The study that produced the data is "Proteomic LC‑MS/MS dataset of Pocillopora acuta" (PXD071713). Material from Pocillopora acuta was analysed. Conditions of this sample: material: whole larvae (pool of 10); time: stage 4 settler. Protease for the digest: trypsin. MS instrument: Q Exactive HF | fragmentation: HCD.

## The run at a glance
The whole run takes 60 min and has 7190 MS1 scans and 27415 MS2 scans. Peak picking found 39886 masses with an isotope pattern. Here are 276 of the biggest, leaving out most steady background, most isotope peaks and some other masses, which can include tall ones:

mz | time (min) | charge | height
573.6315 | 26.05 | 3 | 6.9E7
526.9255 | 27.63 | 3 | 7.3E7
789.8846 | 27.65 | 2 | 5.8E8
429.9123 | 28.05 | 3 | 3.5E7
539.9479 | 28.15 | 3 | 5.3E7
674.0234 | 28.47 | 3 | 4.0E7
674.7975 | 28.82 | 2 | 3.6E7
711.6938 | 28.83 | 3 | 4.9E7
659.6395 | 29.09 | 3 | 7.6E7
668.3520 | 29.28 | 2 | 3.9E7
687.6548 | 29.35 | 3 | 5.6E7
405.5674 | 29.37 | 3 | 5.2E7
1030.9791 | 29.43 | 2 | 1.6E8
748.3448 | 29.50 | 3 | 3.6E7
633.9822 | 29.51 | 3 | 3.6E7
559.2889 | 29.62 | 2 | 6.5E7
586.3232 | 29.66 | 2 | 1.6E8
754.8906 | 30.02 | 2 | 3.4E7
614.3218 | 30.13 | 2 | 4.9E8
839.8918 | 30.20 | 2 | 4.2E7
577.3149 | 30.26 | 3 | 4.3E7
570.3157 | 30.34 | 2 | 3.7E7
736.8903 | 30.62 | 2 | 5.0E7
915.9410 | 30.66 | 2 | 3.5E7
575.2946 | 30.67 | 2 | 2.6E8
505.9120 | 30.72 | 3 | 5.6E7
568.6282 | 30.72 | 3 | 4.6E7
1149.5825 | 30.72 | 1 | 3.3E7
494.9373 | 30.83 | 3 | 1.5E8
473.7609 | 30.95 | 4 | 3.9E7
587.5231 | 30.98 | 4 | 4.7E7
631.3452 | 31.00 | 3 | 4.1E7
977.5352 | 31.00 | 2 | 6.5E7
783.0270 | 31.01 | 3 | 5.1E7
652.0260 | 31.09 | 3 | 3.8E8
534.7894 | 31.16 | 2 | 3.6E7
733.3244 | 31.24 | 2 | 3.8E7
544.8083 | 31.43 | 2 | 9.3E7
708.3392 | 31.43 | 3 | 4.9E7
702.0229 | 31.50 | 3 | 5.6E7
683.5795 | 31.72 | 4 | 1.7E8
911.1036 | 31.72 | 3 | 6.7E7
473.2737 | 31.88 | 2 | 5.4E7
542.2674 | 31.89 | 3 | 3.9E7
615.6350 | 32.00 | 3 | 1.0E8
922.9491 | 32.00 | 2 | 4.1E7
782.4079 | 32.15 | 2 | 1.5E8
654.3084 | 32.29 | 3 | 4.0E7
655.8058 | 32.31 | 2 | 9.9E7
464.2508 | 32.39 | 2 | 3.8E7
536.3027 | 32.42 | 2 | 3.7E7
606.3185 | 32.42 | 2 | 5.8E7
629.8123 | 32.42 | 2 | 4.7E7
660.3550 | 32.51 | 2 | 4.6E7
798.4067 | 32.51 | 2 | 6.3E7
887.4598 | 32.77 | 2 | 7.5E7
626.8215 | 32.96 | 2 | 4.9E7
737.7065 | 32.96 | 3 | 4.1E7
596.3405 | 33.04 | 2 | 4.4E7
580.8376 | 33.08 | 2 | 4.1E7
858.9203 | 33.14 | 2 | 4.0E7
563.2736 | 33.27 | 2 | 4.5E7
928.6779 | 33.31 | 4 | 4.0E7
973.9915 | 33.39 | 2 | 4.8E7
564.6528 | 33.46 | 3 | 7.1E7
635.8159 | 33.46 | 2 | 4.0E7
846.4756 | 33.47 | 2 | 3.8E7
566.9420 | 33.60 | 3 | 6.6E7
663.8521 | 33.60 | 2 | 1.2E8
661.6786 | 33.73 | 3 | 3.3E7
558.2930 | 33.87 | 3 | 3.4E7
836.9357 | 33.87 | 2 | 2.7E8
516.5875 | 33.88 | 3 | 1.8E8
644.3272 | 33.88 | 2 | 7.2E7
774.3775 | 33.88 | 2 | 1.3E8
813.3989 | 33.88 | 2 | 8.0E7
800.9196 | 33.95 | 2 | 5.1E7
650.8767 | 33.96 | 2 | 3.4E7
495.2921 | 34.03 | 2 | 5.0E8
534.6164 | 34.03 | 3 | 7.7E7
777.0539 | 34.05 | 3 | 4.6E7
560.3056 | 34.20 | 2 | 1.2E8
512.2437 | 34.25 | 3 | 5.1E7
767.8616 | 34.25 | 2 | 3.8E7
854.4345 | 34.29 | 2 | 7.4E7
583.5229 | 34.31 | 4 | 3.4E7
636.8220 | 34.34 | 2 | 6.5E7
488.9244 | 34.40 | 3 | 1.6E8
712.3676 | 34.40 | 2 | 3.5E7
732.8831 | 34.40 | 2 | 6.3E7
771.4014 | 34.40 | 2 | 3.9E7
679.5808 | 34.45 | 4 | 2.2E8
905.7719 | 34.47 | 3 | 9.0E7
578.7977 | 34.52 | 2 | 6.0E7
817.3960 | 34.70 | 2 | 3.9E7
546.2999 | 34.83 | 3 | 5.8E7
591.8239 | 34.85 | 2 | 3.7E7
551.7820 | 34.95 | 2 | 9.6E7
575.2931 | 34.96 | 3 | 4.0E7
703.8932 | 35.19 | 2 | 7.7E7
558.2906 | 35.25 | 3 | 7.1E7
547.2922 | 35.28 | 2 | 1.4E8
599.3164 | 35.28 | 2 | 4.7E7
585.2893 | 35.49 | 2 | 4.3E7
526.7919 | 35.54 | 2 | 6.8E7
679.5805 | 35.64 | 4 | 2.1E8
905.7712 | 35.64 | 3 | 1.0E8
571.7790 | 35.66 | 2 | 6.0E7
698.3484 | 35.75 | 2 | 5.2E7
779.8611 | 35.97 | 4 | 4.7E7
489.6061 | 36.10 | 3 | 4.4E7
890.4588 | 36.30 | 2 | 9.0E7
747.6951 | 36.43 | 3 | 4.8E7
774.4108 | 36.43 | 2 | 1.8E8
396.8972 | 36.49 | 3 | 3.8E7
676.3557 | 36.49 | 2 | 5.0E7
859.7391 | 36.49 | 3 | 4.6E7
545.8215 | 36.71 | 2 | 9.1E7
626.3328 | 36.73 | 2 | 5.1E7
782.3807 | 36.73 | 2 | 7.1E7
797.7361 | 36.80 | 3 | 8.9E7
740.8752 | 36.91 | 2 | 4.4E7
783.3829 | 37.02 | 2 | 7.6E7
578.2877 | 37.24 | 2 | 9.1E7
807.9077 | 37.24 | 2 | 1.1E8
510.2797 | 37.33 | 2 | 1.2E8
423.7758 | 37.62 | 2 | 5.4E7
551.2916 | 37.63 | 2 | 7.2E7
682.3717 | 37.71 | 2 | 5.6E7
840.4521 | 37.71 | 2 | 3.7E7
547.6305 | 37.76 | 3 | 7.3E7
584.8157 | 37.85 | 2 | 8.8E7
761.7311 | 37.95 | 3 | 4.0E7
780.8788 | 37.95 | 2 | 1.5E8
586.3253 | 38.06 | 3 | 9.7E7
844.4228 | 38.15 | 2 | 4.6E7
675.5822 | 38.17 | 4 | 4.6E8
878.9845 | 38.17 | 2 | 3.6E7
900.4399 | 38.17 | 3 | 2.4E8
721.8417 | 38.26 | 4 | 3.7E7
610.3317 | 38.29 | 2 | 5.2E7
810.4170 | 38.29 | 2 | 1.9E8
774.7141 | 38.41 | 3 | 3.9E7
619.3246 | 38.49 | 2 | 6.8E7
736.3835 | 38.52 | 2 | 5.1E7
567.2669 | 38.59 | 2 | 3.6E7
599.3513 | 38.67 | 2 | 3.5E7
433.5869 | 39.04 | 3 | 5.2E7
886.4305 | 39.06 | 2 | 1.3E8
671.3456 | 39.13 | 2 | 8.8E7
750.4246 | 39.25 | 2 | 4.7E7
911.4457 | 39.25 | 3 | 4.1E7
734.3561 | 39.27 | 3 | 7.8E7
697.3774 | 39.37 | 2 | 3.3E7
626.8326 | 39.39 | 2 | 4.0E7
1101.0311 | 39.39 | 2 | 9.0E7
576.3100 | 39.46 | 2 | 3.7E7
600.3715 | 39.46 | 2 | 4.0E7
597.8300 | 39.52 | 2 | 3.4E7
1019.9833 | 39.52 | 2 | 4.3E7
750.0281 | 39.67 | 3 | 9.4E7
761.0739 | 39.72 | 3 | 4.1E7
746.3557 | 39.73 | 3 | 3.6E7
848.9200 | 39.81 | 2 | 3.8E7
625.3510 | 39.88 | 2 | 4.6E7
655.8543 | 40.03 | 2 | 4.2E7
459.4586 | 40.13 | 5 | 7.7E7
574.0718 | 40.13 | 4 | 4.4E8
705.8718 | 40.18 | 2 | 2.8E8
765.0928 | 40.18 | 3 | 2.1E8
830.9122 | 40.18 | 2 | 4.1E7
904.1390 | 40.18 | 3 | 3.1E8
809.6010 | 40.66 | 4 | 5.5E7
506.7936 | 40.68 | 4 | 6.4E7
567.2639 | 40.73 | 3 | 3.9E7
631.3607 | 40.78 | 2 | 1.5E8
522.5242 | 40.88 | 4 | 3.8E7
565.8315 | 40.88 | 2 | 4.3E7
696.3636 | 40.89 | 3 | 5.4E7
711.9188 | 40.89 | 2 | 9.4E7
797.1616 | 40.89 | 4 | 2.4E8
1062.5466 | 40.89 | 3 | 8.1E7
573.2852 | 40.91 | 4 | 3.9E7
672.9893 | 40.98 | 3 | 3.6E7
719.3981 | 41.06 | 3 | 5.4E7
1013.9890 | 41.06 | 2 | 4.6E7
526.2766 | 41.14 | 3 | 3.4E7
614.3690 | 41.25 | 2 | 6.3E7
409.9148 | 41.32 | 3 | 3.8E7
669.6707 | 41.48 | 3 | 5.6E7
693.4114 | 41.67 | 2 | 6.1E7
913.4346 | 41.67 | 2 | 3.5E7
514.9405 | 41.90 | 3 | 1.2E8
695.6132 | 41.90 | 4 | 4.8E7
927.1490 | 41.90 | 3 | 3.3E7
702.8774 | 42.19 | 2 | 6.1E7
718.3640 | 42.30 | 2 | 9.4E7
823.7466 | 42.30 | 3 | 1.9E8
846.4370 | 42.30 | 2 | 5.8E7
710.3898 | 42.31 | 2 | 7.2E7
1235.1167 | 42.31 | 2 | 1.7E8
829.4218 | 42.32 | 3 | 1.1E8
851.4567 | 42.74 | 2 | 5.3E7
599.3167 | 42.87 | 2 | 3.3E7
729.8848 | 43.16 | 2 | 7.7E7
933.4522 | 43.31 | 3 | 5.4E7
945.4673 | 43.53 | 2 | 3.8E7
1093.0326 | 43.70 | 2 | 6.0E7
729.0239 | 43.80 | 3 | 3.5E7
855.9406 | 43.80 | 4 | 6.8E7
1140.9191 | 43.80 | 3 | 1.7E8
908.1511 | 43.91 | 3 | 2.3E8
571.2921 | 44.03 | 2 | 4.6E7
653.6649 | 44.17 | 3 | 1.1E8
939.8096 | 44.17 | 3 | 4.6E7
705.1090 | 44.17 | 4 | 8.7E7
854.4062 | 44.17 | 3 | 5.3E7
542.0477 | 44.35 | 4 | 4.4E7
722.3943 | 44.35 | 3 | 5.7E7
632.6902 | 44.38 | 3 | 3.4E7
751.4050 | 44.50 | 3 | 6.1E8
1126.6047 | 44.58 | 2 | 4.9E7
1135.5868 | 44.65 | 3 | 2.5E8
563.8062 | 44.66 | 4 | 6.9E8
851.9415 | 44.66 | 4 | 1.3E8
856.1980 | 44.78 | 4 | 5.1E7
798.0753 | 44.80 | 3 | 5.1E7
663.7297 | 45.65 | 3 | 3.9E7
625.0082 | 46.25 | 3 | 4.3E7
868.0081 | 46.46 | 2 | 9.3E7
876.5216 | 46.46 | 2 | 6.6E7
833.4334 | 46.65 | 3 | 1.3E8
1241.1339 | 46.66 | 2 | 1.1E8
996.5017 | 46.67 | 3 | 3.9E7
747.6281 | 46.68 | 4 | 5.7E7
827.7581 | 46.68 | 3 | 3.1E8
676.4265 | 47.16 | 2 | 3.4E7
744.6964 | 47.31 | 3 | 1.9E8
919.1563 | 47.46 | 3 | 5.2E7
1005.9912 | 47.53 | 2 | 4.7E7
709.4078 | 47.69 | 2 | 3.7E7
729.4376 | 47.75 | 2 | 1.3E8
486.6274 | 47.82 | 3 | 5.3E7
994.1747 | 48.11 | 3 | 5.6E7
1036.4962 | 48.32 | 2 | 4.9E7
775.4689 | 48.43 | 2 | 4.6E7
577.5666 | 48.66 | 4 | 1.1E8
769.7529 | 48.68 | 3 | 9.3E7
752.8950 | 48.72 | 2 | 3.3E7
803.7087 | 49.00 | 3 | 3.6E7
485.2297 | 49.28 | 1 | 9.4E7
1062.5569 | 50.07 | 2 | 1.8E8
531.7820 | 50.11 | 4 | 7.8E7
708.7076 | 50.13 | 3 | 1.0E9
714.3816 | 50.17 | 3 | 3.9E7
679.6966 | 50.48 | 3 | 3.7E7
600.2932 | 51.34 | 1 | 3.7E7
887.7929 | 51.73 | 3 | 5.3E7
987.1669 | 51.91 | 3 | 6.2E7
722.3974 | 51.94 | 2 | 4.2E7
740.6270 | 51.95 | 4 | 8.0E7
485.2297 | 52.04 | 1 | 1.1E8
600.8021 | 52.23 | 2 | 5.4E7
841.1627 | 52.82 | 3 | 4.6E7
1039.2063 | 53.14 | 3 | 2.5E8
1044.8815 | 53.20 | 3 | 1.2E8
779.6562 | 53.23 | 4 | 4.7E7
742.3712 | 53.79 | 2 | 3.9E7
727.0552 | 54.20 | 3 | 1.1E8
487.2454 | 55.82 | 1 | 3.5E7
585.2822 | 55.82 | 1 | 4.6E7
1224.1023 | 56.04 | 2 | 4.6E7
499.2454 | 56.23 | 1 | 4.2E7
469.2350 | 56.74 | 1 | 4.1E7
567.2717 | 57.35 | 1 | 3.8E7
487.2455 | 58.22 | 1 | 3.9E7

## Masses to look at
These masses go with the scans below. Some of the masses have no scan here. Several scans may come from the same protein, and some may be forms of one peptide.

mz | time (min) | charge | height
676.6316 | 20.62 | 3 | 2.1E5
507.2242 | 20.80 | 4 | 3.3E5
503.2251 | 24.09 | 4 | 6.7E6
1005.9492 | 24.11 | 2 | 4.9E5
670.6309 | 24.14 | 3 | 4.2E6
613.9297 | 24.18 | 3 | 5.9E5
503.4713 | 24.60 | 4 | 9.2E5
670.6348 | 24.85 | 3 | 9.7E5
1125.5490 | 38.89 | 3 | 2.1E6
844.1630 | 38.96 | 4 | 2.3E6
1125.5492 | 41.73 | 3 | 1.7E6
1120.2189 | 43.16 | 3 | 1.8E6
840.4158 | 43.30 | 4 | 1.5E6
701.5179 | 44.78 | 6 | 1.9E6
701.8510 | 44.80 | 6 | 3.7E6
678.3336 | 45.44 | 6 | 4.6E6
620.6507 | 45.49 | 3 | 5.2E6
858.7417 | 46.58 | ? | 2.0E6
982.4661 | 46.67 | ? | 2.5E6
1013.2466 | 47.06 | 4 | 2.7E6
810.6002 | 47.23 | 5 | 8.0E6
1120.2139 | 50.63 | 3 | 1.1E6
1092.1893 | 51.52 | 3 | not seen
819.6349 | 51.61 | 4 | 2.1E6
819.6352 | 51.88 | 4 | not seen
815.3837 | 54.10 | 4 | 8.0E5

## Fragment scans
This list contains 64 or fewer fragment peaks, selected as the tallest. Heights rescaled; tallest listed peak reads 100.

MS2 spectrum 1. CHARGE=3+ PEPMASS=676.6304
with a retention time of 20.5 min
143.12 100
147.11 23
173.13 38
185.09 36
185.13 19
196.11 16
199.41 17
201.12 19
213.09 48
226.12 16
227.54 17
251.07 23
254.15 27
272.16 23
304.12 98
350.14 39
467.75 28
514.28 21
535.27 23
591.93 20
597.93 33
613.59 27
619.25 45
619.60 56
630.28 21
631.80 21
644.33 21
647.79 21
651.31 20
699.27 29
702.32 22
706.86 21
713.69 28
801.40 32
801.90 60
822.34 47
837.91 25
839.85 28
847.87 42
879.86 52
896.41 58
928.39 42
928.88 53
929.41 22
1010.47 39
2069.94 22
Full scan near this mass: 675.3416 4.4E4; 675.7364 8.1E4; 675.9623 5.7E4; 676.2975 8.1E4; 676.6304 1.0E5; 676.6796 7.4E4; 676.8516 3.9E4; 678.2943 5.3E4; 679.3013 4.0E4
Matches:
* GIPDGYEHM(ox)NGYGSHTFK picked at isotope +2	probable, 85%
Source protein: Catalase (pdam_00001882, A0A3M6TQ00, Pocillopora damicornis)
Annotation: 143.12 a(2), 147.11 y(1), 514.28 y(4)-H2O, 647.79 y(11)^2+, 699.27 internal PDGYEH, 822.34 y(14)^2+, 847.87 y(15)-CH4SO^2+, 879.86 y(15)^2+, 896.41 y(8), 928.39 y(16)^2+, 1010.47 y(9)

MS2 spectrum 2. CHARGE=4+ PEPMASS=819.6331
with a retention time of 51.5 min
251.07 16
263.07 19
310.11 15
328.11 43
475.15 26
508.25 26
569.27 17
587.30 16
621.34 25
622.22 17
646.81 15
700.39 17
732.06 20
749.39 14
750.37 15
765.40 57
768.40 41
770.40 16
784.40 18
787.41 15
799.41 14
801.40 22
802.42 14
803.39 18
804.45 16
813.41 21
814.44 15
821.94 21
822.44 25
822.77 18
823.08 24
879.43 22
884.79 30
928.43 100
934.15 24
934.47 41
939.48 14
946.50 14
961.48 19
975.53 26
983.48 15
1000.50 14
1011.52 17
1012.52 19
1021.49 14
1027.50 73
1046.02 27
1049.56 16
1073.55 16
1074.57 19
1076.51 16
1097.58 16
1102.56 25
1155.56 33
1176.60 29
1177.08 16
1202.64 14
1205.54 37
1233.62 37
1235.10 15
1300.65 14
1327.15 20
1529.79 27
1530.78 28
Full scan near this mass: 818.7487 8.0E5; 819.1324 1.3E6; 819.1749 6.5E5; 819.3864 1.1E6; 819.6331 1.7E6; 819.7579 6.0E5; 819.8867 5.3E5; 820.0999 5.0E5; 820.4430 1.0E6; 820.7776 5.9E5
Matches:
* DPDM(ox)FWDFITLRPETTHQVC(cam)FLFADR picked at isotope +2	confident, 98%
Source protein: Catalase (pdam_00001882, A0A3M6TQ00, Pocillopora damicornis)
Annotation: 310.11 b(3)-H2O, 328.11 b(3), 475.15 b(4), 508.25 y(4), 569.27 y(9)-H2O^2+, 621.34 y(5), 622.22 b(5), 646.81 y(10)^2+, 768.40 y(6), 784.40 y(19)^3+, 803.39 y(13)-H2O^2+, 884.79 y(21)^3+, 928.43 y(7), 1027.50 y(8), 1046.02 y(17)^2+, 1102.56 y(18)^2+, 1155.56 y(9), 1233.62 y(20)^2+

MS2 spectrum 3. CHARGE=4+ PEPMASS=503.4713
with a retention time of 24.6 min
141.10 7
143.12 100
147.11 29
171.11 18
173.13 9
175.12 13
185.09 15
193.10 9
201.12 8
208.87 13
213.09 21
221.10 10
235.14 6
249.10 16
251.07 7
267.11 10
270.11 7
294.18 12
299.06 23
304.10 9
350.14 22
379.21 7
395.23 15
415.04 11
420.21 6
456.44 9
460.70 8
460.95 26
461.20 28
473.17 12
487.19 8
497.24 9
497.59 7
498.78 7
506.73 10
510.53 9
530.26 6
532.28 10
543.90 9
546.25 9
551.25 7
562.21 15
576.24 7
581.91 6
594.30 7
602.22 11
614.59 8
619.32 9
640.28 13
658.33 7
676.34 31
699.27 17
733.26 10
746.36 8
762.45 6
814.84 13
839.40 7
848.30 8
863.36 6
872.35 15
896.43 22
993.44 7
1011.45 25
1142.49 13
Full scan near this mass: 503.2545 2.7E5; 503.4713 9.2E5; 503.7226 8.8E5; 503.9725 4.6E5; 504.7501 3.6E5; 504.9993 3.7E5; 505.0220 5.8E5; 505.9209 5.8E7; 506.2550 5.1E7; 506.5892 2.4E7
Matches:
* GIPDGYEHMN(deam)GYGSHTFK	confident, 99%
Source protein: Catalase (pdam_00001882, A0A3M6TQ00, Pocillopora damicornis)
Annotation: 143.12 a(2), 147.11 y(1), 171.11 b(2), 185.09 internal PD-CO, 213.09 internal PD, 249.10 internal EH-H2O, 267.11 internal EH, 270.11 internal PDG, 294.18 y(2), 395.23 y(3), 420.21 y(7)^2+, 460.95 y(16)^4+, 461.20 y(16)^4+ 13C, 487.19 internal GYEH, 532.28 y(4), 562.21 internal PDGYE, 581.91 y(15)^3+, 619.32 y(5), 640.28 y(11)^2+, 658.33 y(6)-H2O, 676.34 y(6), 814.84 y(14)^2+, 839.40 y(7), 863.36 y(15)-H2O^2+, 872.35 y(15)^2+, 896.43 y(8), 993.44 y(9)-H2O, 1011.45 y(9), 1142.49 y(10)

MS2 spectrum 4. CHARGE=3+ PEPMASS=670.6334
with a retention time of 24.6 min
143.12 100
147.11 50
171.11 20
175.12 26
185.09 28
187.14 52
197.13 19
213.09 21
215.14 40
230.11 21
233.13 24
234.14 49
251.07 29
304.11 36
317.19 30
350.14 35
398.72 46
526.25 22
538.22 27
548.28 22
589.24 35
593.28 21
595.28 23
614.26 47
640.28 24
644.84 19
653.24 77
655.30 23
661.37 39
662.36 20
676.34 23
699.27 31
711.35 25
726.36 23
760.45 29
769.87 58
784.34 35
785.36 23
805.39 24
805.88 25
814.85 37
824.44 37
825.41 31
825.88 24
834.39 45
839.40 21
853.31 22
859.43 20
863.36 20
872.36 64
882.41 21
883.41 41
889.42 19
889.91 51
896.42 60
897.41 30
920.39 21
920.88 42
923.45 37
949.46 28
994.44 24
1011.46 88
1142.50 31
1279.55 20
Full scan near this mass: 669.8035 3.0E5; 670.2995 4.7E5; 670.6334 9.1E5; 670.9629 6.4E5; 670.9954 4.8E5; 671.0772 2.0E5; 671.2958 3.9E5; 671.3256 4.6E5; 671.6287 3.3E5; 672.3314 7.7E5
Against scan 3, this peptide measures about 0.98 Da lighter. Shared peaks include scan 3's b(2), y(1), y(6), y(7) and y(8).
Matches:
* GIPDGYEHMNGYGSHTFK	probable, 90%
Source protein: Catalase (pdam_00001882, A0A3M6TQ00, Pocillopora damicornis)
Annotation: 143.12 a(2), 147.11 y(1), 171.11 b(2), 676.34 y(6), 839.40 y(7), 896.42 y(8), 920.39 y(16)^2+, 920.88 y(16)^2+ 13C

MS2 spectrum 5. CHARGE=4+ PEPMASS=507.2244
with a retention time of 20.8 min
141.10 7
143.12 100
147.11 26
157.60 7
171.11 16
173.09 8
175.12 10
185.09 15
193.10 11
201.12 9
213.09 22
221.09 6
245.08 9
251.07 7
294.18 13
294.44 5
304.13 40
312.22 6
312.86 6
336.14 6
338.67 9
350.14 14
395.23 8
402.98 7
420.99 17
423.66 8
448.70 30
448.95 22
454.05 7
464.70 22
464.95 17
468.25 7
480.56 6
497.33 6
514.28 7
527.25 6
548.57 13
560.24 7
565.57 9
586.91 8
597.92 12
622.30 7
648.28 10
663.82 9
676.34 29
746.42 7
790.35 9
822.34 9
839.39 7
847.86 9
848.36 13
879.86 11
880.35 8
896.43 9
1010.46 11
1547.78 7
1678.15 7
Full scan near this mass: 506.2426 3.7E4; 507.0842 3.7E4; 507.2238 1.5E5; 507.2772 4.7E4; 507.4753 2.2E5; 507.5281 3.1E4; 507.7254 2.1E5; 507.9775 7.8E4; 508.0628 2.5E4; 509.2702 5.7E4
Compared with scan 4, the neutral mass is about 15.99 Da heavier. Recurring here: scan 4's b(2), y(1), y(6) and y(8).
Matches:
* GIPDGYEHM(ox)NGYGSHTFK	confident, 99%
Source protein: Catalase (pdam_00001882, A0A3M6TQ00, Pocillopora damicornis)
Annotation: 143.12 a(2), 147.11 y(1), 171.11 b(2), 294.18 y(2), 338.67 y(6)^2+, 395.23 y(3), 464.70 y(16)^4+, 464.95 y(16)^4+ 13C, 514.28 y(4)-H2O, 548.57 y(14)^3+, 586.91 y(15)^3+, 676.34 y(6), 790.35 y(14)-CH4SO^2+, 822.34 y(14)^2+, 847.86 y(15)-CH4SO^2+, 848.36 y(15)-CH4SO^2+ 13C, 879.86 y(15)^2+, 896.43 y(8), 1010.46 y(9)

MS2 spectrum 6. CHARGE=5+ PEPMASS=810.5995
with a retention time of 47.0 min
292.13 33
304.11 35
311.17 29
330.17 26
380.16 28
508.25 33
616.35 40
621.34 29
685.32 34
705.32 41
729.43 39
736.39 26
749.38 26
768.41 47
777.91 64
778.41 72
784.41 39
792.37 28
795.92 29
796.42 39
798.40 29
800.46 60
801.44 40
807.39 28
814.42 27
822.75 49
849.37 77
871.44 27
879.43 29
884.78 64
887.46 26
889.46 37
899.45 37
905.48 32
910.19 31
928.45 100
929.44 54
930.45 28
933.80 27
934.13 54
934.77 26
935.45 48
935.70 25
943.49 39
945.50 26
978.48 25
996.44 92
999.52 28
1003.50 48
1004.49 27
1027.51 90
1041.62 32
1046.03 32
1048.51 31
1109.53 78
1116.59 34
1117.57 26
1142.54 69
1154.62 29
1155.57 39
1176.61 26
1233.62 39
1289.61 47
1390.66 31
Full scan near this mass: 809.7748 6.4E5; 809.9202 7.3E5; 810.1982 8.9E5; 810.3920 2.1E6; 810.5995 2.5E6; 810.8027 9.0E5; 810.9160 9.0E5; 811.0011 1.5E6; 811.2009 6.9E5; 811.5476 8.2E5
Matches:
* NPVTHLKDPDMFWDFITLRPETTHQVC(cam)FLFADR picked at isotope +2	probable, 90%
Source protein: Catalase (pdam_00001882, A0A3M6TQ00, Pocillopora damicornis)
Annotation: 311.17 b(3), 508.25 y(4), 621.34 y(5), 768.41 y(6), 784.41 y(19)^3+, 822.75 y(20)^3+, 884.78 y(21)^3+, 905.48 b(8), 930.45 y(15)-NH3^2+, 933.80 y(22)^3+, 934.13 y(22)^3+ 13C, 1027.51 y(8), 1046.03 y(17)^2+, 1117.57 b(10), 1155.57 y(9), 1233.62 y(20)^2+

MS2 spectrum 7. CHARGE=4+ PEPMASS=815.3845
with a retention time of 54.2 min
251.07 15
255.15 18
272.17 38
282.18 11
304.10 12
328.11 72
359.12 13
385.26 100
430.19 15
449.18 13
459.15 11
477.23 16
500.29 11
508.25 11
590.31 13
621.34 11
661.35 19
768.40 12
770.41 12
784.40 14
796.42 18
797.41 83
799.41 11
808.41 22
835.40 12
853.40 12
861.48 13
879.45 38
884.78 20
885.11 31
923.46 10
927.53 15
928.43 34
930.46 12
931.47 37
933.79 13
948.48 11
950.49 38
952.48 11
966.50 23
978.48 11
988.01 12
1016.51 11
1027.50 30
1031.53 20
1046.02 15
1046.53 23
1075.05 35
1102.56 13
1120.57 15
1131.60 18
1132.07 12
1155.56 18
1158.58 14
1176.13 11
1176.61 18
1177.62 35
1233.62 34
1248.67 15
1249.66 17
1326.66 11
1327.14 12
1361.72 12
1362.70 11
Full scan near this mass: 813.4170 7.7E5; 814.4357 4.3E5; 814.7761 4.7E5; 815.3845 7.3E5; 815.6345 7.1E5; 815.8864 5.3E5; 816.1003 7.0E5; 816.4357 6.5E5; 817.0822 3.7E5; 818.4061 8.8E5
Matches:
* DPDMFWDFITLRPETTHQVC(cam)FLFADR picked at isotope +1	confident, 99%
Source protein: Catalase (pdam_00001882, A0A3M6TQ00, Pocillopora damicornis)
Annotation: 328.11 b(3), 449.18 internal FWD, 459.15 b(4), 477.23 internal DFIT, 508.25 y(4), 621.34 y(5), 768.40 y(6), 784.40 y(19)^3+, 884.78 y(21)^3+, 928.43 y(7), 930.46 y(15)-NH3^2+, 933.79 y(22)^3+, 1027.50 y(8), 1046.02 y(17)^2+, 1102.56 y(18)^2+, 1155.56 y(9), 1233.62 y(20)^2+, 1326.66 y(21)^2+

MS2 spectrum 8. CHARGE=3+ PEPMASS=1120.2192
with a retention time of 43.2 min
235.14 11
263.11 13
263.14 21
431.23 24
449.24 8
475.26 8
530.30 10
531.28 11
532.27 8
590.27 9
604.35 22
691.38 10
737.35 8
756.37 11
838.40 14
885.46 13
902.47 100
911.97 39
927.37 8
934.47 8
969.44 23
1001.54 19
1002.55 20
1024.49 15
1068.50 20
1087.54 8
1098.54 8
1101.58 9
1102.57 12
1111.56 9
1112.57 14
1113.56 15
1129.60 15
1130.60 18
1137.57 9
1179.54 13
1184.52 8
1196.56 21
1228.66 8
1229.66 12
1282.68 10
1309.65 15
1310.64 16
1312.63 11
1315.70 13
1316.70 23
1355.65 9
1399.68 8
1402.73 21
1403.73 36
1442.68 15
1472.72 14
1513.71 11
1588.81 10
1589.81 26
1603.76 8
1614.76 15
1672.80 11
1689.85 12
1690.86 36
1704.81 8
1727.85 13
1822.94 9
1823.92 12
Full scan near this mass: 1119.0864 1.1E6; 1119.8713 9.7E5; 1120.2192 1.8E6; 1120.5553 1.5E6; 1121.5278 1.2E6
Matches:
* KLYNTISNGKYPSWTMYIQVMTFDQAEK picked at isotope +2	confident, 99%
Source protein: Catalase (pdam_00001882, A0A3M6TQ00, Pocillopora damicornis)
Annotation: 475.26 y(4), 590.27 y(5), 737.35 y(6), 838.40 y(7), 934.47 b(16)-NH3^2+, 969.44 y(8), 1024.49 b(17)^2+, 1068.50 y(9), 1102.57 b(10)-NH3, 1113.56 parent-H2O^3+, 1179.54 y(10)-NH3, 1196.56 y(10), 1282.68 b(11), 1309.65 y(11), 1310.64 b(22)^2+, 1312.63 y(22)^2+, 1472.72 y(12), 1603.76 y(13), 1614.76 y(27)^2+, 1704.81 y(14)

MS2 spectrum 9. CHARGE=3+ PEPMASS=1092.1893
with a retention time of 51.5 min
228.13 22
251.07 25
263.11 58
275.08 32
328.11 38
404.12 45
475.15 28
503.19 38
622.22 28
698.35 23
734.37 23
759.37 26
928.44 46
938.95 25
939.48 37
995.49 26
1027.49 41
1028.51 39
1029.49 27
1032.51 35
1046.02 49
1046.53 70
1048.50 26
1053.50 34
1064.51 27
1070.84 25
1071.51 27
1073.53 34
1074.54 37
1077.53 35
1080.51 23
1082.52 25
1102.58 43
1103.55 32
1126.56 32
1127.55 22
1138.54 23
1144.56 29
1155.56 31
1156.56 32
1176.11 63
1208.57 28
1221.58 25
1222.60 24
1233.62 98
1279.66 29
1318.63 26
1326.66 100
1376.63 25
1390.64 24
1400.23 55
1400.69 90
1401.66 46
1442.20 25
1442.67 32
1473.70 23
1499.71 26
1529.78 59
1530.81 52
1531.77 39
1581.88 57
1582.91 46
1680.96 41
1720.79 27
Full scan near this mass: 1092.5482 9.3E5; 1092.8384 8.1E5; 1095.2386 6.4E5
Matches:
* DPDM(ox)FWDFITLRPETTHQVC(cam)FLFADR picked at isotope +1	probable, 90%
Source protein: Catalase (pdam_00001882, A0A3M6TQ00, Pocillopora damicornis)
Annotation: 328.11 b(3), 475.15 b(4), 622.22 b(5), 928.44 y(7), 938.95 y(15)^2+, 995.49 y(16)^2+, 1027.49 y(8), 1046.02 y(17)^2+, 1046.53 y(17)^2+ 13C, 1053.50 y(25)^3+, 1102.58 y(18)^2+, 1138.54 y(9)-NH3, 1155.56 y(9), 1156.56 y(9) 13C, 1176.11 y(19)^2+, 1233.62 y(20)^2+, 1326.66 y(21)^2+, 1376.63 y(11)-NH3, 1473.70 y(23)^2+, 1720.79 y(14)

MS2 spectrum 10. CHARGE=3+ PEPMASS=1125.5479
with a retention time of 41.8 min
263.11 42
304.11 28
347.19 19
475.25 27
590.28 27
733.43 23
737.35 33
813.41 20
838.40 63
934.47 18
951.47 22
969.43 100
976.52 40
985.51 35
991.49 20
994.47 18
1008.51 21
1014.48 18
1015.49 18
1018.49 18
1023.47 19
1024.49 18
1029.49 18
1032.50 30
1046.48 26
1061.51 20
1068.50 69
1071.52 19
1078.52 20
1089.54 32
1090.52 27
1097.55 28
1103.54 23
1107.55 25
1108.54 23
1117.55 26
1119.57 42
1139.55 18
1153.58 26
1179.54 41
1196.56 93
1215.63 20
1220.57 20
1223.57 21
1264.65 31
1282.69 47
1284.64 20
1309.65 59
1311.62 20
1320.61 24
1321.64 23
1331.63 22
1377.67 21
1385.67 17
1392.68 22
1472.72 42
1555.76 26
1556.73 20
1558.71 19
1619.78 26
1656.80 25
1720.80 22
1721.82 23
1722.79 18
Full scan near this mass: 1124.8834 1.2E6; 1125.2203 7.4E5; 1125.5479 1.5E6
Matches:
* KLYNTISNGKYPSWTM(ox)YIQVMTFDQAEK picked at isotope +2	probable, 90%
Source protein: Catalase (pdam_00001882, A0A3M6TQ00, Pocillopora damicornis)
Annotation: 347.19 y(3), 475.25 y(4), 590.28 y(5), 733.43 b(6), 737.35 y(6), 838.40 y(7), 969.43 y(8), 1032.50 b(17)^2+, 1068.50 y(9), 1179.54 y(10)-NH3, 1196.56 y(10), 1264.65 b(11)-H2O, 1282.69 b(11), 1309.65 y(11), 1311.62 y(22)-H2O^2+, 1320.61 y(22)^2+, 1472.72 y(12), 1555.76 y(13)-CH4SO, 1619.78 y(13), 1656.80 y(14)-CH4SO, 1720.80 y(14)

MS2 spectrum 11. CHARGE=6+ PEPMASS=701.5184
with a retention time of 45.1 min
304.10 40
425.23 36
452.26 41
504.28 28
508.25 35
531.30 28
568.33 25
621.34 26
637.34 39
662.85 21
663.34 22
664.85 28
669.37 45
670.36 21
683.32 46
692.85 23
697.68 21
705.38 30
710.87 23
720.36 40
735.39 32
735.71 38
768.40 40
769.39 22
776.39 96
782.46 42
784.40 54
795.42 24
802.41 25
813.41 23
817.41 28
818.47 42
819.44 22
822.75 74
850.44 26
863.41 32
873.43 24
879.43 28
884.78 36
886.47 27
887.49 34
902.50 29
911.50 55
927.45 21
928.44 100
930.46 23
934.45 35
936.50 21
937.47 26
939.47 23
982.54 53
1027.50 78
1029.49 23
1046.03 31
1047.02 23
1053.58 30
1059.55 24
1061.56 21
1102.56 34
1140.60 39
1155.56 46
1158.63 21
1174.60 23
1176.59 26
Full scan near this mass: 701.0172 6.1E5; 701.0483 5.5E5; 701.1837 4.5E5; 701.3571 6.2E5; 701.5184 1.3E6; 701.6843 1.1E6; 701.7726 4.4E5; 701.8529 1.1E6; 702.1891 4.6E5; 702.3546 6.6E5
Matches:
* RNPVTHLKDPDMFWDFITLRPETTHQVC(cam)FLFADR picked at isotope +1	confident, 99%
Source protein: Catalase (pdam_00001882, A0A3M6TQ00, Pocillopora damicornis)
Annotation: 425.23 b(11)^3+, 508.25 y(4), 531.30 b(9)^2+, 568.33 b(5), 621.34 y(5), 637.34 b(11)^2+, 697.68 y(17)^3+, 705.38 b(6), 735.39 y(18)^3+, 768.40 y(6), 776.39 b(13)^2+, 784.40 y(19)^3+, 818.47 b(7), 822.75 y(20)^3+, 884.78 y(21)^3+, 928.44 y(7), 930.46 y(15)-NH3^2+, 937.47 b(23)^3+, 1027.50 y(8), 1046.03 y(17)^2+, 1061.56 b(9), 1102.56 y(18)^2+, 1140.60 b(10)-H2O, 1155.56 y(9), 1158.63 b(10)

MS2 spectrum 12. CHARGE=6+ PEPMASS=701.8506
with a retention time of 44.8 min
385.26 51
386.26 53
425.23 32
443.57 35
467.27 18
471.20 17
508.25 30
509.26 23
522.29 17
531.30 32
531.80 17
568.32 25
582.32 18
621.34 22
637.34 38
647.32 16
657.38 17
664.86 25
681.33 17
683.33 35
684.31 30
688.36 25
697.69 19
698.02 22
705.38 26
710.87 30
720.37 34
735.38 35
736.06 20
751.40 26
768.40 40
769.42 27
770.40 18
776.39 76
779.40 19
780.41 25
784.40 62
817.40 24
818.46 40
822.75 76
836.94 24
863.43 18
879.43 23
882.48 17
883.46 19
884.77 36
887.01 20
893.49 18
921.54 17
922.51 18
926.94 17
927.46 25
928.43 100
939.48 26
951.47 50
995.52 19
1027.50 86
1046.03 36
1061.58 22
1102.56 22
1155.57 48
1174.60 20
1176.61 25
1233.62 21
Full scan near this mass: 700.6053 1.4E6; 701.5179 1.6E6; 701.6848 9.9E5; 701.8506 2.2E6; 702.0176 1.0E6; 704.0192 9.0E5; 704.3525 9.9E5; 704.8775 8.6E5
Matches:
* RNPVTHLKDPDMFWDFITLRPETTHQVC(cam)FLFADR picked at isotope +3	confident, 99%
Source protein: Catalase (pdam_00001882, A0A3M6TQ00, Pocillopora damicornis)
Annotation: 425.23 b(11)^3+, 467.27 b(4), 508.25 y(4), 522.29 b(9)-H2O^2+, 531.30 b(9)^2+, 568.32 b(5), 621.34 y(5), 637.34 b(11)^2+, 688.36 b(6)-NH3, 697.69 y(17)^3+, 705.38 b(6), 735.38 y(18)^3+, 768.40 y(6), 776.39 b(13)^2+, 784.40 y(19)^3+, 818.46 b(7), 822.75 y(20)^3+, 884.77 y(21)^3+, 926.94 b(15)^2+, 928.43 y(7), 1027.50 y(8), 1046.03 y(17)^2+, 1061.58 b(9), 1102.56 y(18)^2+, 1155.57 y(9), 1233.62 y(20)^2+

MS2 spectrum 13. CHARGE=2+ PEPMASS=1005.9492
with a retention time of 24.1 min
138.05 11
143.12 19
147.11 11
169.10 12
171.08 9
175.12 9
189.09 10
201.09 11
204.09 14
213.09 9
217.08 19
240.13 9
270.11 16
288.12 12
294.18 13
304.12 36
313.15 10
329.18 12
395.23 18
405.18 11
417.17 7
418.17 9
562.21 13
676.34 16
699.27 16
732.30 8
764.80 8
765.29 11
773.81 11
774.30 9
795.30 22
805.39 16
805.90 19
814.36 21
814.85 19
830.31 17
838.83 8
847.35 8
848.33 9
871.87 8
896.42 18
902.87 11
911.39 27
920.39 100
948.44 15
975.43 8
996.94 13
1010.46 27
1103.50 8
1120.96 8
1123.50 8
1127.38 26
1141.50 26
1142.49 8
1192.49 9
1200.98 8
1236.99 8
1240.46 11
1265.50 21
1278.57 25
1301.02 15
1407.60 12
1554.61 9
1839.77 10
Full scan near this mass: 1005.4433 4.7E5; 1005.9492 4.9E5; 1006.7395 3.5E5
Matches:
* GIPDGYEHMNGYGSHTFK picked at isotope +1	confident, 99%
Source protein: Catalase (pdam_00001882, A0A3M6TQ00, Pocillopora damicornis)
Annotation: 143.12 a(2), 147.11 y(1), 270.11 internal PDG, 294.18 y(2), 395.23 y(3), 562.21 internal PDGYE, 676.34 y(6), 699.27 internal PDGYEH, 814.36 y(14)^2+, 871.87 y(15)^2+, 896.42 y(8), 911.39 y(16)-H2O^2+, 920.39 y(16)^2+, 996.94 parent-NH3^2+, 1010.46 y(9), 1123.50 y(10)-H2O, 1141.50 y(10), 1278.57 y(11), 1407.60 y(12), 1839.77 y(16)

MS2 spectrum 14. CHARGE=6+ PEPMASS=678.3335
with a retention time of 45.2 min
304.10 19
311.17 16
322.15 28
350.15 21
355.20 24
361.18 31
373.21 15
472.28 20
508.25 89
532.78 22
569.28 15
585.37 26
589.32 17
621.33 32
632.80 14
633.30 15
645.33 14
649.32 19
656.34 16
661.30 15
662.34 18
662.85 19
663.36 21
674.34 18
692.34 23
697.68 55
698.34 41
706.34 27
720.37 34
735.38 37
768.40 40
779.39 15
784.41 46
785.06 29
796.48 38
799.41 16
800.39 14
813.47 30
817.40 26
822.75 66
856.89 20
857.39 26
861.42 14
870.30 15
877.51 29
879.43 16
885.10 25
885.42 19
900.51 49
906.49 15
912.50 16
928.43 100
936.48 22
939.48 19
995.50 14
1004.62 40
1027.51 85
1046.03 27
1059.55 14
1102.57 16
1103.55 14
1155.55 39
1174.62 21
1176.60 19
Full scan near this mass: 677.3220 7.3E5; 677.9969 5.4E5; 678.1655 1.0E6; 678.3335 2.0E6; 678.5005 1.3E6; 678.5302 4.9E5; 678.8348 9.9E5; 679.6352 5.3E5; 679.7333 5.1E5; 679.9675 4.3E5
Matches:
* NPVTHLKDPDM(ox)FWDFITLRPETTHQVC(cam)FLFADR picked at isotope +2	likely, 80%
Source protein: Catalase (pdam_00001882, A0A3M6TQ00, Pocillopora damicornis), if the peptide is right
Annotation: 311.17 b(3), 361.18 y(3), 508.25 y(4), 569.28 y(9)-H2O^2+, 621.33 y(5), 632.80 b(11)^2+, 633.30 b(11)^2+ 13C, 645.33 b(6)-NH3, 697.68 y(17)^3+, 706.34 b(12)^2+, 735.38 y(18)^3+, 768.40 y(6), 784.41 y(19)^3+, 822.75 y(20)^3+, 856.89 b(14)^2+, 857.39 b(14)^2+ 13C, 928.43 y(7), 995.50 y(16)^2+, 1027.51 y(8), 1046.03 y(17)^2+, 1102.57 y(18)^2+, 1155.55 y(9)

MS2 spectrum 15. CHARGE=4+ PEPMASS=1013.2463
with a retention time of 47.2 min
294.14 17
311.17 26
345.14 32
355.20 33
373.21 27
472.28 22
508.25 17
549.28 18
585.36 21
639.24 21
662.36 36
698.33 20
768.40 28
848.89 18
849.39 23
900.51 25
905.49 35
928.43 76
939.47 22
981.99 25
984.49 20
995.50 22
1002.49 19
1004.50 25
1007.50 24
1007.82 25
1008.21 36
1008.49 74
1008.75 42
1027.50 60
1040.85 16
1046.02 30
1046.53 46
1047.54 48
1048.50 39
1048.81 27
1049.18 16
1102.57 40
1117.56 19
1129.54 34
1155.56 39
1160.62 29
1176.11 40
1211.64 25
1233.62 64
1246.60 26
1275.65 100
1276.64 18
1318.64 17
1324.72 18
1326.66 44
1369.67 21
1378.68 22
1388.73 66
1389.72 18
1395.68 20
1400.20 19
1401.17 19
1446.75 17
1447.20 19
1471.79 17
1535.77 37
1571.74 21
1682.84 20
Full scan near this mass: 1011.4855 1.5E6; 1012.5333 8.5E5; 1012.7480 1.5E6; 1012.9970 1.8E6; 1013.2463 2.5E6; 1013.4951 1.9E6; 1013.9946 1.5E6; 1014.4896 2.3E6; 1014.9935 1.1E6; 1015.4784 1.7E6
Matches:
* NPVTHLKDPDMFWDFITLRPETTHQVC(cam)FLFADR picked at isotope +3	confident, 99%
Source protein: Catalase (pdam_00001882, A0A3M6TQ00, Pocillopora damicornis)
Annotation: 294.14 b(3)-NH3, 311.17 b(3), 508.25 y(4), 549.28 b(5), 662.36 b(6), 698.33 b(12)^2+, 768.40 y(6), 848.89 b(14)^2+, 849.39 b(14)^2+ 13C, 905.49 b(8), 928.43 y(7), 995.50 y(16)^2+, 1007.50 b(25)^3+, 1027.50 y(8), 1046.02 y(17)^2+, 1046.53 y(17)^2+ 13C, 1102.57 y(18)^2+, 1117.56 b(10), 1155.56 y(9), 1176.11 y(19)^2+, 1233.62 y(20)^2+, 1318.64 b(22)-H2O^2+, 1326.66 y(21)^2+, 1369.67 b(23)-NH3^2+, 1395.68 b(12), 1400.20 y(22)^2+, 1571.74 y(25)^2+

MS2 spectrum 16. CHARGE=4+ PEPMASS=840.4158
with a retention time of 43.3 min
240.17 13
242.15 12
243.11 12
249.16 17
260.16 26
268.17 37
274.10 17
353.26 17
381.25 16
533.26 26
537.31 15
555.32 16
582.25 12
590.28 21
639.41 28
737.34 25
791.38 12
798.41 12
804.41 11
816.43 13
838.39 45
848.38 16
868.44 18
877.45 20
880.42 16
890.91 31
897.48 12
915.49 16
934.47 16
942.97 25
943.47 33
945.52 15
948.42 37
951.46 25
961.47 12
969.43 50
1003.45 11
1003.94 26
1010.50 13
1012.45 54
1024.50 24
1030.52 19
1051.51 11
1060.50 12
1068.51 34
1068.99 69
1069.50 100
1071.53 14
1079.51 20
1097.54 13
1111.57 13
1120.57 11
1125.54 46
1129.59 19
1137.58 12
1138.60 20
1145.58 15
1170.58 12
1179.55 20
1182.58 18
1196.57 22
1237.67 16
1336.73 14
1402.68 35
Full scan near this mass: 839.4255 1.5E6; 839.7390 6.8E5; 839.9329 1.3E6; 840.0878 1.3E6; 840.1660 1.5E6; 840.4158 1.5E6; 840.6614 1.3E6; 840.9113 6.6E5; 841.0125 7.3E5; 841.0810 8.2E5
Matches:
* KLYNTISNGKYPSWTMYIQVMTFDQAEK picked at isotope +2	probable, 90%
Source protein: Catalase (pdam_00001882, A0A3M6TQ00, Pocillopora damicornis)
Annotation: 590.28 y(5), 737.34 y(6), 838.39 y(7), 868.44 b(15)-H2O^2+, 877.45 b(15)^2+, 934.47 b(16)-NH3^2+, 942.97 b(16)^2+, 943.47 b(16)^2+ 13C, 961.47 b(24)^3+, 969.43 y(8), 1024.50 b(17)^2+, 1068.51 y(9), 1196.57 y(10)

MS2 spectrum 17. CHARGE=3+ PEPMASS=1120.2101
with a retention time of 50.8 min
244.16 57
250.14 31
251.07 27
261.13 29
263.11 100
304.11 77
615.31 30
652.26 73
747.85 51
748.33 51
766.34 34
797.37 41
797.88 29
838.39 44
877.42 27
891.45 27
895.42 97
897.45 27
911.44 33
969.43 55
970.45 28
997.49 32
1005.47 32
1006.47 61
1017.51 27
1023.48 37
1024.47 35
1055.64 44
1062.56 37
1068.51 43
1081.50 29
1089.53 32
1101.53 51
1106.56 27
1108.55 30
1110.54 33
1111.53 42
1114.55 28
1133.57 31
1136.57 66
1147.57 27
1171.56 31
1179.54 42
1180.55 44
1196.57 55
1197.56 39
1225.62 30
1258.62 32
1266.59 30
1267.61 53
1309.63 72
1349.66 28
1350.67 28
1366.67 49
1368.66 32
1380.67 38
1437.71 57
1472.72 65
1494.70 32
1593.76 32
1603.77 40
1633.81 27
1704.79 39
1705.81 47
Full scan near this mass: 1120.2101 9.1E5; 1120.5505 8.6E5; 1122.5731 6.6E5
Matches:
* KLYNTISN(deam)GKYPSWTMYIQVMTFDQAEK picked at isotope +1	likely, 65%
* KLYN(deam)TISNGKYPSWTMYIQVMTFDQAEK picked at isotope +1	unlikely, 20%
Source protein: Catalase (pdam_00001882, A0A3M6TQ00, Pocillopora damicornis)
Annotation (top candidate): 838.39 y(7), 969.43 y(8), 1068.51 y(9), 1136.57 b(19)-H2O^2+, 1179.54 y(10)-NH3, 1180.55 y(10)-NH3 13C, 1196.57 y(10), 1309.63 y(11), 1472.72 y(12), 1603.77 y(13), 1704.79 y(14), 1705.81 y(14) 13C
Likely co-fragmented peptide: YC(cam)VRPNSGFVEAGGVVEVAVMLQPFEYDPK (3+, m/z 1119.88): 244.16 y(2), 895.42 y(7), 1023.48 y(8), 1267.61 y(10), 1366.67 y(11), 1437.71 y(12), 1593.76 b(15)

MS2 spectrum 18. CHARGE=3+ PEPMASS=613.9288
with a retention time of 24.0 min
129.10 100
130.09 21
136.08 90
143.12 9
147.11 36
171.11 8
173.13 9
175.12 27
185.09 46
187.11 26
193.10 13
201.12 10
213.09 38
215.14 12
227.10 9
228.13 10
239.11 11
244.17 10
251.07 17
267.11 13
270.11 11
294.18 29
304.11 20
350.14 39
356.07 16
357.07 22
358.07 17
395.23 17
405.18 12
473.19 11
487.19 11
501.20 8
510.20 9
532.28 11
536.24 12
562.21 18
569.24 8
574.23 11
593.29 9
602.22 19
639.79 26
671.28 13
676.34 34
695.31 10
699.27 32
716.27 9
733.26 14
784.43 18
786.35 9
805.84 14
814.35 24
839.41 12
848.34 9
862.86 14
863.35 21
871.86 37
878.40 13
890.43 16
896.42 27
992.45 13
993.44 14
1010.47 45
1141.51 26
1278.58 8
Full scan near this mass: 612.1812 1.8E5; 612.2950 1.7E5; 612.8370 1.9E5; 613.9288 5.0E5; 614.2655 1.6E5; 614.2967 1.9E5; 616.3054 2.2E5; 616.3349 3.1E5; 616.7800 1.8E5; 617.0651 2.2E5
Relative to scan 4, the neutral mass is about 170.11 Da lighter. Recurring here: scan 4's y(1), y(6), y(7) and y(8).
Matches:
* PDGYEHMNGYGSHTFK	confident, 99%
Source protein: Catalase (pdam_00001882, A0A3M6TQ00, Pocillopora damicornis)
Annotation: 129.10 y(1)-H2O, 130.09 y(1)-NH3, 136.08 Imm-Y, 147.11 y(1), 185.09 a(2), 213.09 b(2), 239.11 internal HT, 267.11 internal EH, 270.11 b(3), 294.18 y(2), 350.14 b(6)^2+, 395.23 y(3), 487.19 internal GYEH, 501.20 b(9)^2+, 532.28 y(4), 562.21 b(5), 639.79 y(11)^2+, 671.28 a(6), 676.34 y(6), 695.31 y(12)-H2O^2+, 699.27 b(6), 805.84 y(14)-NH3^2+, 814.35 y(14)^2+, 839.41 y(7), 862.86 y(15)-H2O^2+, 863.35 y(15)-NH3^2+, 871.86 y(15)^2+, 896.42 y(8), 992.45 y(9)-H2O, 993.44 y(9)-NH3, 1010.47 y(9), 1141.51 y(10), 1278.58 y(11)

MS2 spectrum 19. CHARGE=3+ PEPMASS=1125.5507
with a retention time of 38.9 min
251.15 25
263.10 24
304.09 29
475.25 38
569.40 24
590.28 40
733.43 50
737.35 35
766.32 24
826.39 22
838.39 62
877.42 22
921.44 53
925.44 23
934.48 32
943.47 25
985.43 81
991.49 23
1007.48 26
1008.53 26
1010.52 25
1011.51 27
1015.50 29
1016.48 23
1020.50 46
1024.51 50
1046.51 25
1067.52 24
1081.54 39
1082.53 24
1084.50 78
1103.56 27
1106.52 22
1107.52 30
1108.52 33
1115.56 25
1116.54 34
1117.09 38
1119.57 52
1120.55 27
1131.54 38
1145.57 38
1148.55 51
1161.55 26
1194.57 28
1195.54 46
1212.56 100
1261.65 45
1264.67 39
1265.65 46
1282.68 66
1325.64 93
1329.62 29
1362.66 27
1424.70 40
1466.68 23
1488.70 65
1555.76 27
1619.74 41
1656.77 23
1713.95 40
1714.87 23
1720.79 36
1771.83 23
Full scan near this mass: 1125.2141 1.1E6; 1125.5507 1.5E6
Matches:
* KLYNTISNGKYPSWTMYIQVM(ox)TFDQAEK picked at isotope +2	probable, 95%
Source protein: Catalase (pdam_00001882, A0A3M6TQ00, Pocillopora damicornis)
Annotation: 251.15 b(4)-H2O^2+, 263.10 internal FD, 475.25 y(4), 590.28 y(5), 733.43 b(6), 737.35 y(6), 766.32 internal PSWTMY, 838.39 y(7), 921.44 y(8)-CH4SO, 985.43 y(8), 1015.50 b(17)-H2O^2+, 1020.50 y(9)-CH4SO, 1024.51 b(17)^2+, 1084.50 y(9), 1148.55 y(10)-CH4SO, 1195.54 y(10)-NH3, 1212.56 y(10), 1261.65 y(11)-CH4SO, 1264.67 b(11)-H2O, 1265.65 b(11)-NH3, 1282.68 b(11), 1325.64 y(11), 1424.70 y(12)-CH4SO, 1488.70 y(12), 1619.74 y(13), 1720.79 y(14)

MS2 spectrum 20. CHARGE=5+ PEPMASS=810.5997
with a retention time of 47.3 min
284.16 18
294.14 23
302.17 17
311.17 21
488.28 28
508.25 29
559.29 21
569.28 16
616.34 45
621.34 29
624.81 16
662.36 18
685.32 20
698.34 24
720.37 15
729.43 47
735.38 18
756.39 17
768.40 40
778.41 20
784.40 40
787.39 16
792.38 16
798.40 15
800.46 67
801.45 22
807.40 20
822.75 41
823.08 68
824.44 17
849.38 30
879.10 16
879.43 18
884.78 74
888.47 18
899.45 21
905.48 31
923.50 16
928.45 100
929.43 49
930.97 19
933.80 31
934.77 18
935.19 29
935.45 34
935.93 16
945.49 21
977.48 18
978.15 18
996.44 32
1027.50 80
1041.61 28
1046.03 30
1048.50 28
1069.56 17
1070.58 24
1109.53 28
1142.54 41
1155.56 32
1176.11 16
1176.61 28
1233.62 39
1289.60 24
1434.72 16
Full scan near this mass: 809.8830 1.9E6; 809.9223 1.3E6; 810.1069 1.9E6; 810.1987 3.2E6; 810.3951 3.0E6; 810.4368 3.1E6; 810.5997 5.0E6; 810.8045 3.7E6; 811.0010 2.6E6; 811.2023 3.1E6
Matches:
* NPVTHLKDPDMFWDFITLRPETTHQVC(cam)FLFADR picked at isotope +2	confident, 99%
Source protein: Catalase (pdam_00001882, A0A3M6TQ00, Pocillopora damicornis)
Annotation: 294.14 b(3)-NH3, 311.17 b(3), 508.25 y(4), 559.29 b(10)^2+, 569.28 y(9)-H2O^2+, 621.34 y(5), 624.81 b(11)^2+, 662.36 b(6), 698.34 b(12)^2+, 735.38 y(18)^3+, 768.40 y(6), 784.40 y(19)^3+, 787.39 y(32)^5+, 822.75 y(20)^3+, 823.08 y(20)^3+ 13C, 884.78 y(21)^3+, 888.47 b(8)-NH3, 905.48 b(8), 933.80 y(22)^3+, 977.48 y(23)^3+, 1027.50 y(8), 1046.03 y(17)^2+, 1155.56 y(9), 1176.11 y(19)^2+, 1176.61 y(19)^2+ 13C, 1233.62 y(20)^2+

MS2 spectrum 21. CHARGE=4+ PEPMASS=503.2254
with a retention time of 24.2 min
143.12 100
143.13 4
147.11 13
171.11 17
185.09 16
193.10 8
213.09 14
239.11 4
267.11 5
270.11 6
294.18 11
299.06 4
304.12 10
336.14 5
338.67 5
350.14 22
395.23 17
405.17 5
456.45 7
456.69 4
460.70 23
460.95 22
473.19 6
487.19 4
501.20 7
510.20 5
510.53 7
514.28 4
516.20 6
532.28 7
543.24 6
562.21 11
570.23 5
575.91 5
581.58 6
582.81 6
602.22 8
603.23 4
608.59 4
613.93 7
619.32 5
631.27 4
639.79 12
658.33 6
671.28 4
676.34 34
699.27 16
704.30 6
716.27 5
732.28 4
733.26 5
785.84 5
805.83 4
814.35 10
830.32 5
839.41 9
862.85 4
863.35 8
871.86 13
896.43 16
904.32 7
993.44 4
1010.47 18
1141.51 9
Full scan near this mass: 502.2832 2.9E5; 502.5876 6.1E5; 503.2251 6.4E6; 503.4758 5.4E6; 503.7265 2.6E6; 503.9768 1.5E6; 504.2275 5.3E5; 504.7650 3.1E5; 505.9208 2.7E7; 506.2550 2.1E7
The same neutral mass as scan 4, in a different charge state and at about the same time. Shared peaks include that scan's b(2), y(1), y(6), y(7) and y(8).
Matches:
* GIPDGYEHMNGYGSHTFK	confident, 99%
Source protein: Catalase (pdam_00001882, A0A3M6TQ00, Pocillopora damicornis)
Annotation: 143.12 a(2), 147.11 y(1), 171.11 b(2), 185.09 internal PD-CO, 213.09 internal PD, 239.11 internal HT, 267.11 internal EH, 270.11 internal PDG, 294.18 y(2), 338.67 y(6)^2+, 395.23 y(3), 460.70 y(16)^4+, 460.95 y(16)^4+ 13C, 487.19 internal GYEH, 514.28 y(4)-H2O, 532.28 y(4), 543.24 y(14)^3+, 562.21 internal PDGYE, 581.58 y(15)^3+, 613.93 y(16)^3+, 619.32 y(5), 631.27 y(11)-NH3^2+, 639.79 y(11)^2+, 658.33 y(6)-H2O, 676.34 y(6), 699.27 internal PDGYEH, 785.84 y(13)^2+, 805.83 y(14)-NH3^2+, 814.35 y(14)^2+, 839.41 y(7), 862.85 y(15)-H2O^2+, 863.35 y(15)-NH3^2+, 871.86 y(15)^2+, 896.43 y(8), 993.44 y(9)-NH3, 1010.47 y(9), 1141.51 y(10)

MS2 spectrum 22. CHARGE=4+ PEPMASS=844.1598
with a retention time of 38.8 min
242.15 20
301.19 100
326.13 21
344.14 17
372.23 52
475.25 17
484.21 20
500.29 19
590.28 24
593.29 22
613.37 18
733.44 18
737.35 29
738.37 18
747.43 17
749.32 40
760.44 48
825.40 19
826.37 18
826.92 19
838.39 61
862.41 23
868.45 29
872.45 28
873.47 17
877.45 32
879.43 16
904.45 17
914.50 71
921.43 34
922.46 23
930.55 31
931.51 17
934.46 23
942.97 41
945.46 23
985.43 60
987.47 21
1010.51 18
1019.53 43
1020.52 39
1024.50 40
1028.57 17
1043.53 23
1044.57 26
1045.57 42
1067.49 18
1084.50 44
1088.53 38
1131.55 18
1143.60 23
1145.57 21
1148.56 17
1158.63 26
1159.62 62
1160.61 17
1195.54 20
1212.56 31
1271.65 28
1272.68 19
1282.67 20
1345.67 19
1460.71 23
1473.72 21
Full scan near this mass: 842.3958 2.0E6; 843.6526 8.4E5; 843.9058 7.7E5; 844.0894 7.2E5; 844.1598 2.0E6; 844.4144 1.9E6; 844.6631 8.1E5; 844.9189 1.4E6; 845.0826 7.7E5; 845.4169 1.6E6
Matches:
* KLYNTISNGKYPSWTMYIQVM(ox)TFDQAEK picked at isotope +1	probable, 85%
Source protein: Catalase (pdam_00001882, A0A3M6TQ00, Pocillopora damicornis)
Annotation: 475.25 y(4), 484.21 y(8)-H2O^2+, 590.28 y(5), 737.35 y(6), 826.92 b(14)^2+, 838.39 y(7), 868.45 b(15)-H2O^2+, 877.45 b(15)^2+, 879.43 b(22)^3+, 921.43 y(8)-CH4SO, 934.46 b(16)-NH3^2+, 942.97 b(16)^2+, 985.43 y(8), 1024.50 b(17)^2+, 1084.50 y(9), 1148.56 y(10)-CH4SO, 1195.54 y(10)-NH3, 1212.56 y(10), 1282.67 b(11)

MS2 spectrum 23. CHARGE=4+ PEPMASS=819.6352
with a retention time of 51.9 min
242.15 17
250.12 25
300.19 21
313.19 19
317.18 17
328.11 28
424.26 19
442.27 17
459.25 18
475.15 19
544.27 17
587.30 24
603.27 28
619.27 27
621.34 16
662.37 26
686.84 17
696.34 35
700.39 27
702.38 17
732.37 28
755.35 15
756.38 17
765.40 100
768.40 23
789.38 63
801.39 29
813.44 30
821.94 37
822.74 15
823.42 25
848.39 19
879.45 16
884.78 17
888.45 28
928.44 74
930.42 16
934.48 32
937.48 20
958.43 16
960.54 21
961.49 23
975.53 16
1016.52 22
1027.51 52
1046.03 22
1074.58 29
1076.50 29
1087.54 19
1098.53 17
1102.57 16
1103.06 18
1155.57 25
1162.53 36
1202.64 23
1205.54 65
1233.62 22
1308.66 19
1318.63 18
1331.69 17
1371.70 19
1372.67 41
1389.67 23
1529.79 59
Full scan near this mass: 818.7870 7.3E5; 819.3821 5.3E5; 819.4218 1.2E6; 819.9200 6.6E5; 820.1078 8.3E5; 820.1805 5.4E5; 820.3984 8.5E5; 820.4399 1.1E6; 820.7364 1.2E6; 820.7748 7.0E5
Matches:
* DPDM(ox)FWDFITLRPETTHQVC(cam)FLFADR picked at isotope +2	probable, 85%
Source protein: Catalase (pdam_00001882, A0A3M6TQ00, Pocillopora damicornis)
Annotation: 328.11 b(3), 475.15 b(4), 621.34 y(5), 768.40 y(6), 822.74 y(20)^3+, 884.78 y(21)^3+, 928.44 y(7), 1027.51 y(8), 1046.03 y(17)^2+, 1102.57 y(18)^2+, 1155.57 y(9), 1233.62 y(20)^2+

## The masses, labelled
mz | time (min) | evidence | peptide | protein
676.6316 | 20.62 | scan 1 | GIPDGYEHM(ox)NGYGSHTFK picked at isotope +2 | Catalase (A0A3M6TQ00)
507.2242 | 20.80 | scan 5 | GIPDGYEHM(ox)NGYGSHTFK | Catalase (A0A3M6TQ00)
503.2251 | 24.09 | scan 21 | GIPDGYEHMNGYGSHTFK | Catalase (A0A3M6TQ00)
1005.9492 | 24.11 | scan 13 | GIPDGYEHMNGYGSHTFK picked at isotope +1 | Catalase (A0A3M6TQ00)
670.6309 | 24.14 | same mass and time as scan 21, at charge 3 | GIPDGYEHMNGYGSHTFK | Catalase (A0A3M6TQ00)
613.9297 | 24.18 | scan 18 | PDGYEHMNGYGSHTFK | Catalase (A0A3M6TQ00)
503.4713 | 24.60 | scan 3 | GIPDGYEHMN(deam)GYGSHTFK | Catalase (A0A3M6TQ00)
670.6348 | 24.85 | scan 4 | GIPDGYEHMNGYGSHTFK | Catalase (A0A3M6TQ00)
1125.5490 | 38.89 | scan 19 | KLYNTISNGKYPSWTMYIQVM(ox)TFDQAEK picked at isotope +2 | Catalase (A0A3M6TQ00)
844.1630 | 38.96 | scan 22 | KLYNTISNGKYPSWTMYIQVM(ox)TFDQAEK picked at isotope +1 | Catalase (A0A3M6TQ00)
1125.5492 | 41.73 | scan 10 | KLYNTISNGKYPSWTM(ox)YIQVMTFDQAEK picked at isotope +2 | Catalase (A0A3M6TQ00)
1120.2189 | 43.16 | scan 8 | KLYNTISNGKYPSWTMYIQVMTFDQAEK picked at isotope +2 | Catalase (A0A3M6TQ00)
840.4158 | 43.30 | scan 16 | KLYNTISNGKYPSWTMYIQVMTFDQAEK picked at isotope +2 | Catalase (A0A3M6TQ00)
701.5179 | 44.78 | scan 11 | RNPVTHLKDPDMFWDFITLRPETTHQVC(cam)FLFADR picked at isotope +1 | Catalase (A0A3M6TQ00)
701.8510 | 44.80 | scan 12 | RNPVTHLKDPDMFWDFITLRPETTHQVC(cam)FLFADR picked at isotope +3 | Catalase (A0A3M6TQ00)
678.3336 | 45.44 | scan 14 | NPVTHLKDPDM(ox)FWDFITLRPETTHQVC(cam)FLFADR picked at isotope +2 (uncertain) | Catalase (A0A3M6TQ00), if the peptide is right
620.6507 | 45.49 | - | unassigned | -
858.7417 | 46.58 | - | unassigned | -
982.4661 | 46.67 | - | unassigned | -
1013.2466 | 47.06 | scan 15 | NPVTHLKDPDMFWDFITLRPETTHQVC(cam)FLFADR picked at isotope +3 | Catalase (A0A3M6TQ00)
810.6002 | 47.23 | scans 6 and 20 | NPVTHLKDPDMFWDFITLRPETTHQVC(cam)FLFADR picked at isotope +2 | Catalase (A0A3M6TQ00)
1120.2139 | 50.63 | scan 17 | KLYNTISN(deam)GKYPSWTMYIQVMTFDQAEK picked at isotope +1 (uncertain) | Catalase (A0A3M6TQ00)
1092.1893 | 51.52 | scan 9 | DPDM(ox)FWDFITLRPETTHQVC(cam)FLFADR picked at isotope +1 | Catalase (A0A3M6TQ00)
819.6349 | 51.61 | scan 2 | DPDM(ox)FWDFITLRPETTHQVC(cam)FLFADR picked at isotope +2 | Catalase (A0A3M6TQ00)
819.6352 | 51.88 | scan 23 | DPDM(ox)FWDFITLRPETTHQVC(cam)FLFADR picked at isotope +2 | Catalase (A0A3M6TQ00)
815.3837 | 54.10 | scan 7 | DPDMFWDFITLRPETTHQVC(cam)FLFADR picked at isotope +1 | Catalase (A0A3M6TQ00)

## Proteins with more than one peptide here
- Scans 1, 2, 3, 4, 5, 6, 7, 8, 9, 10, 11, 12, 13, 15, 16, 17, 18, 19, 20, 21, 22 and 23: 6 peptides of Catalase (pdam_00001882, A0A3M6TQ00, Pocillopora damicornis). These scans cover residues 190-241 and 284-311 of its 540 residues. Scan 14 may belong here too.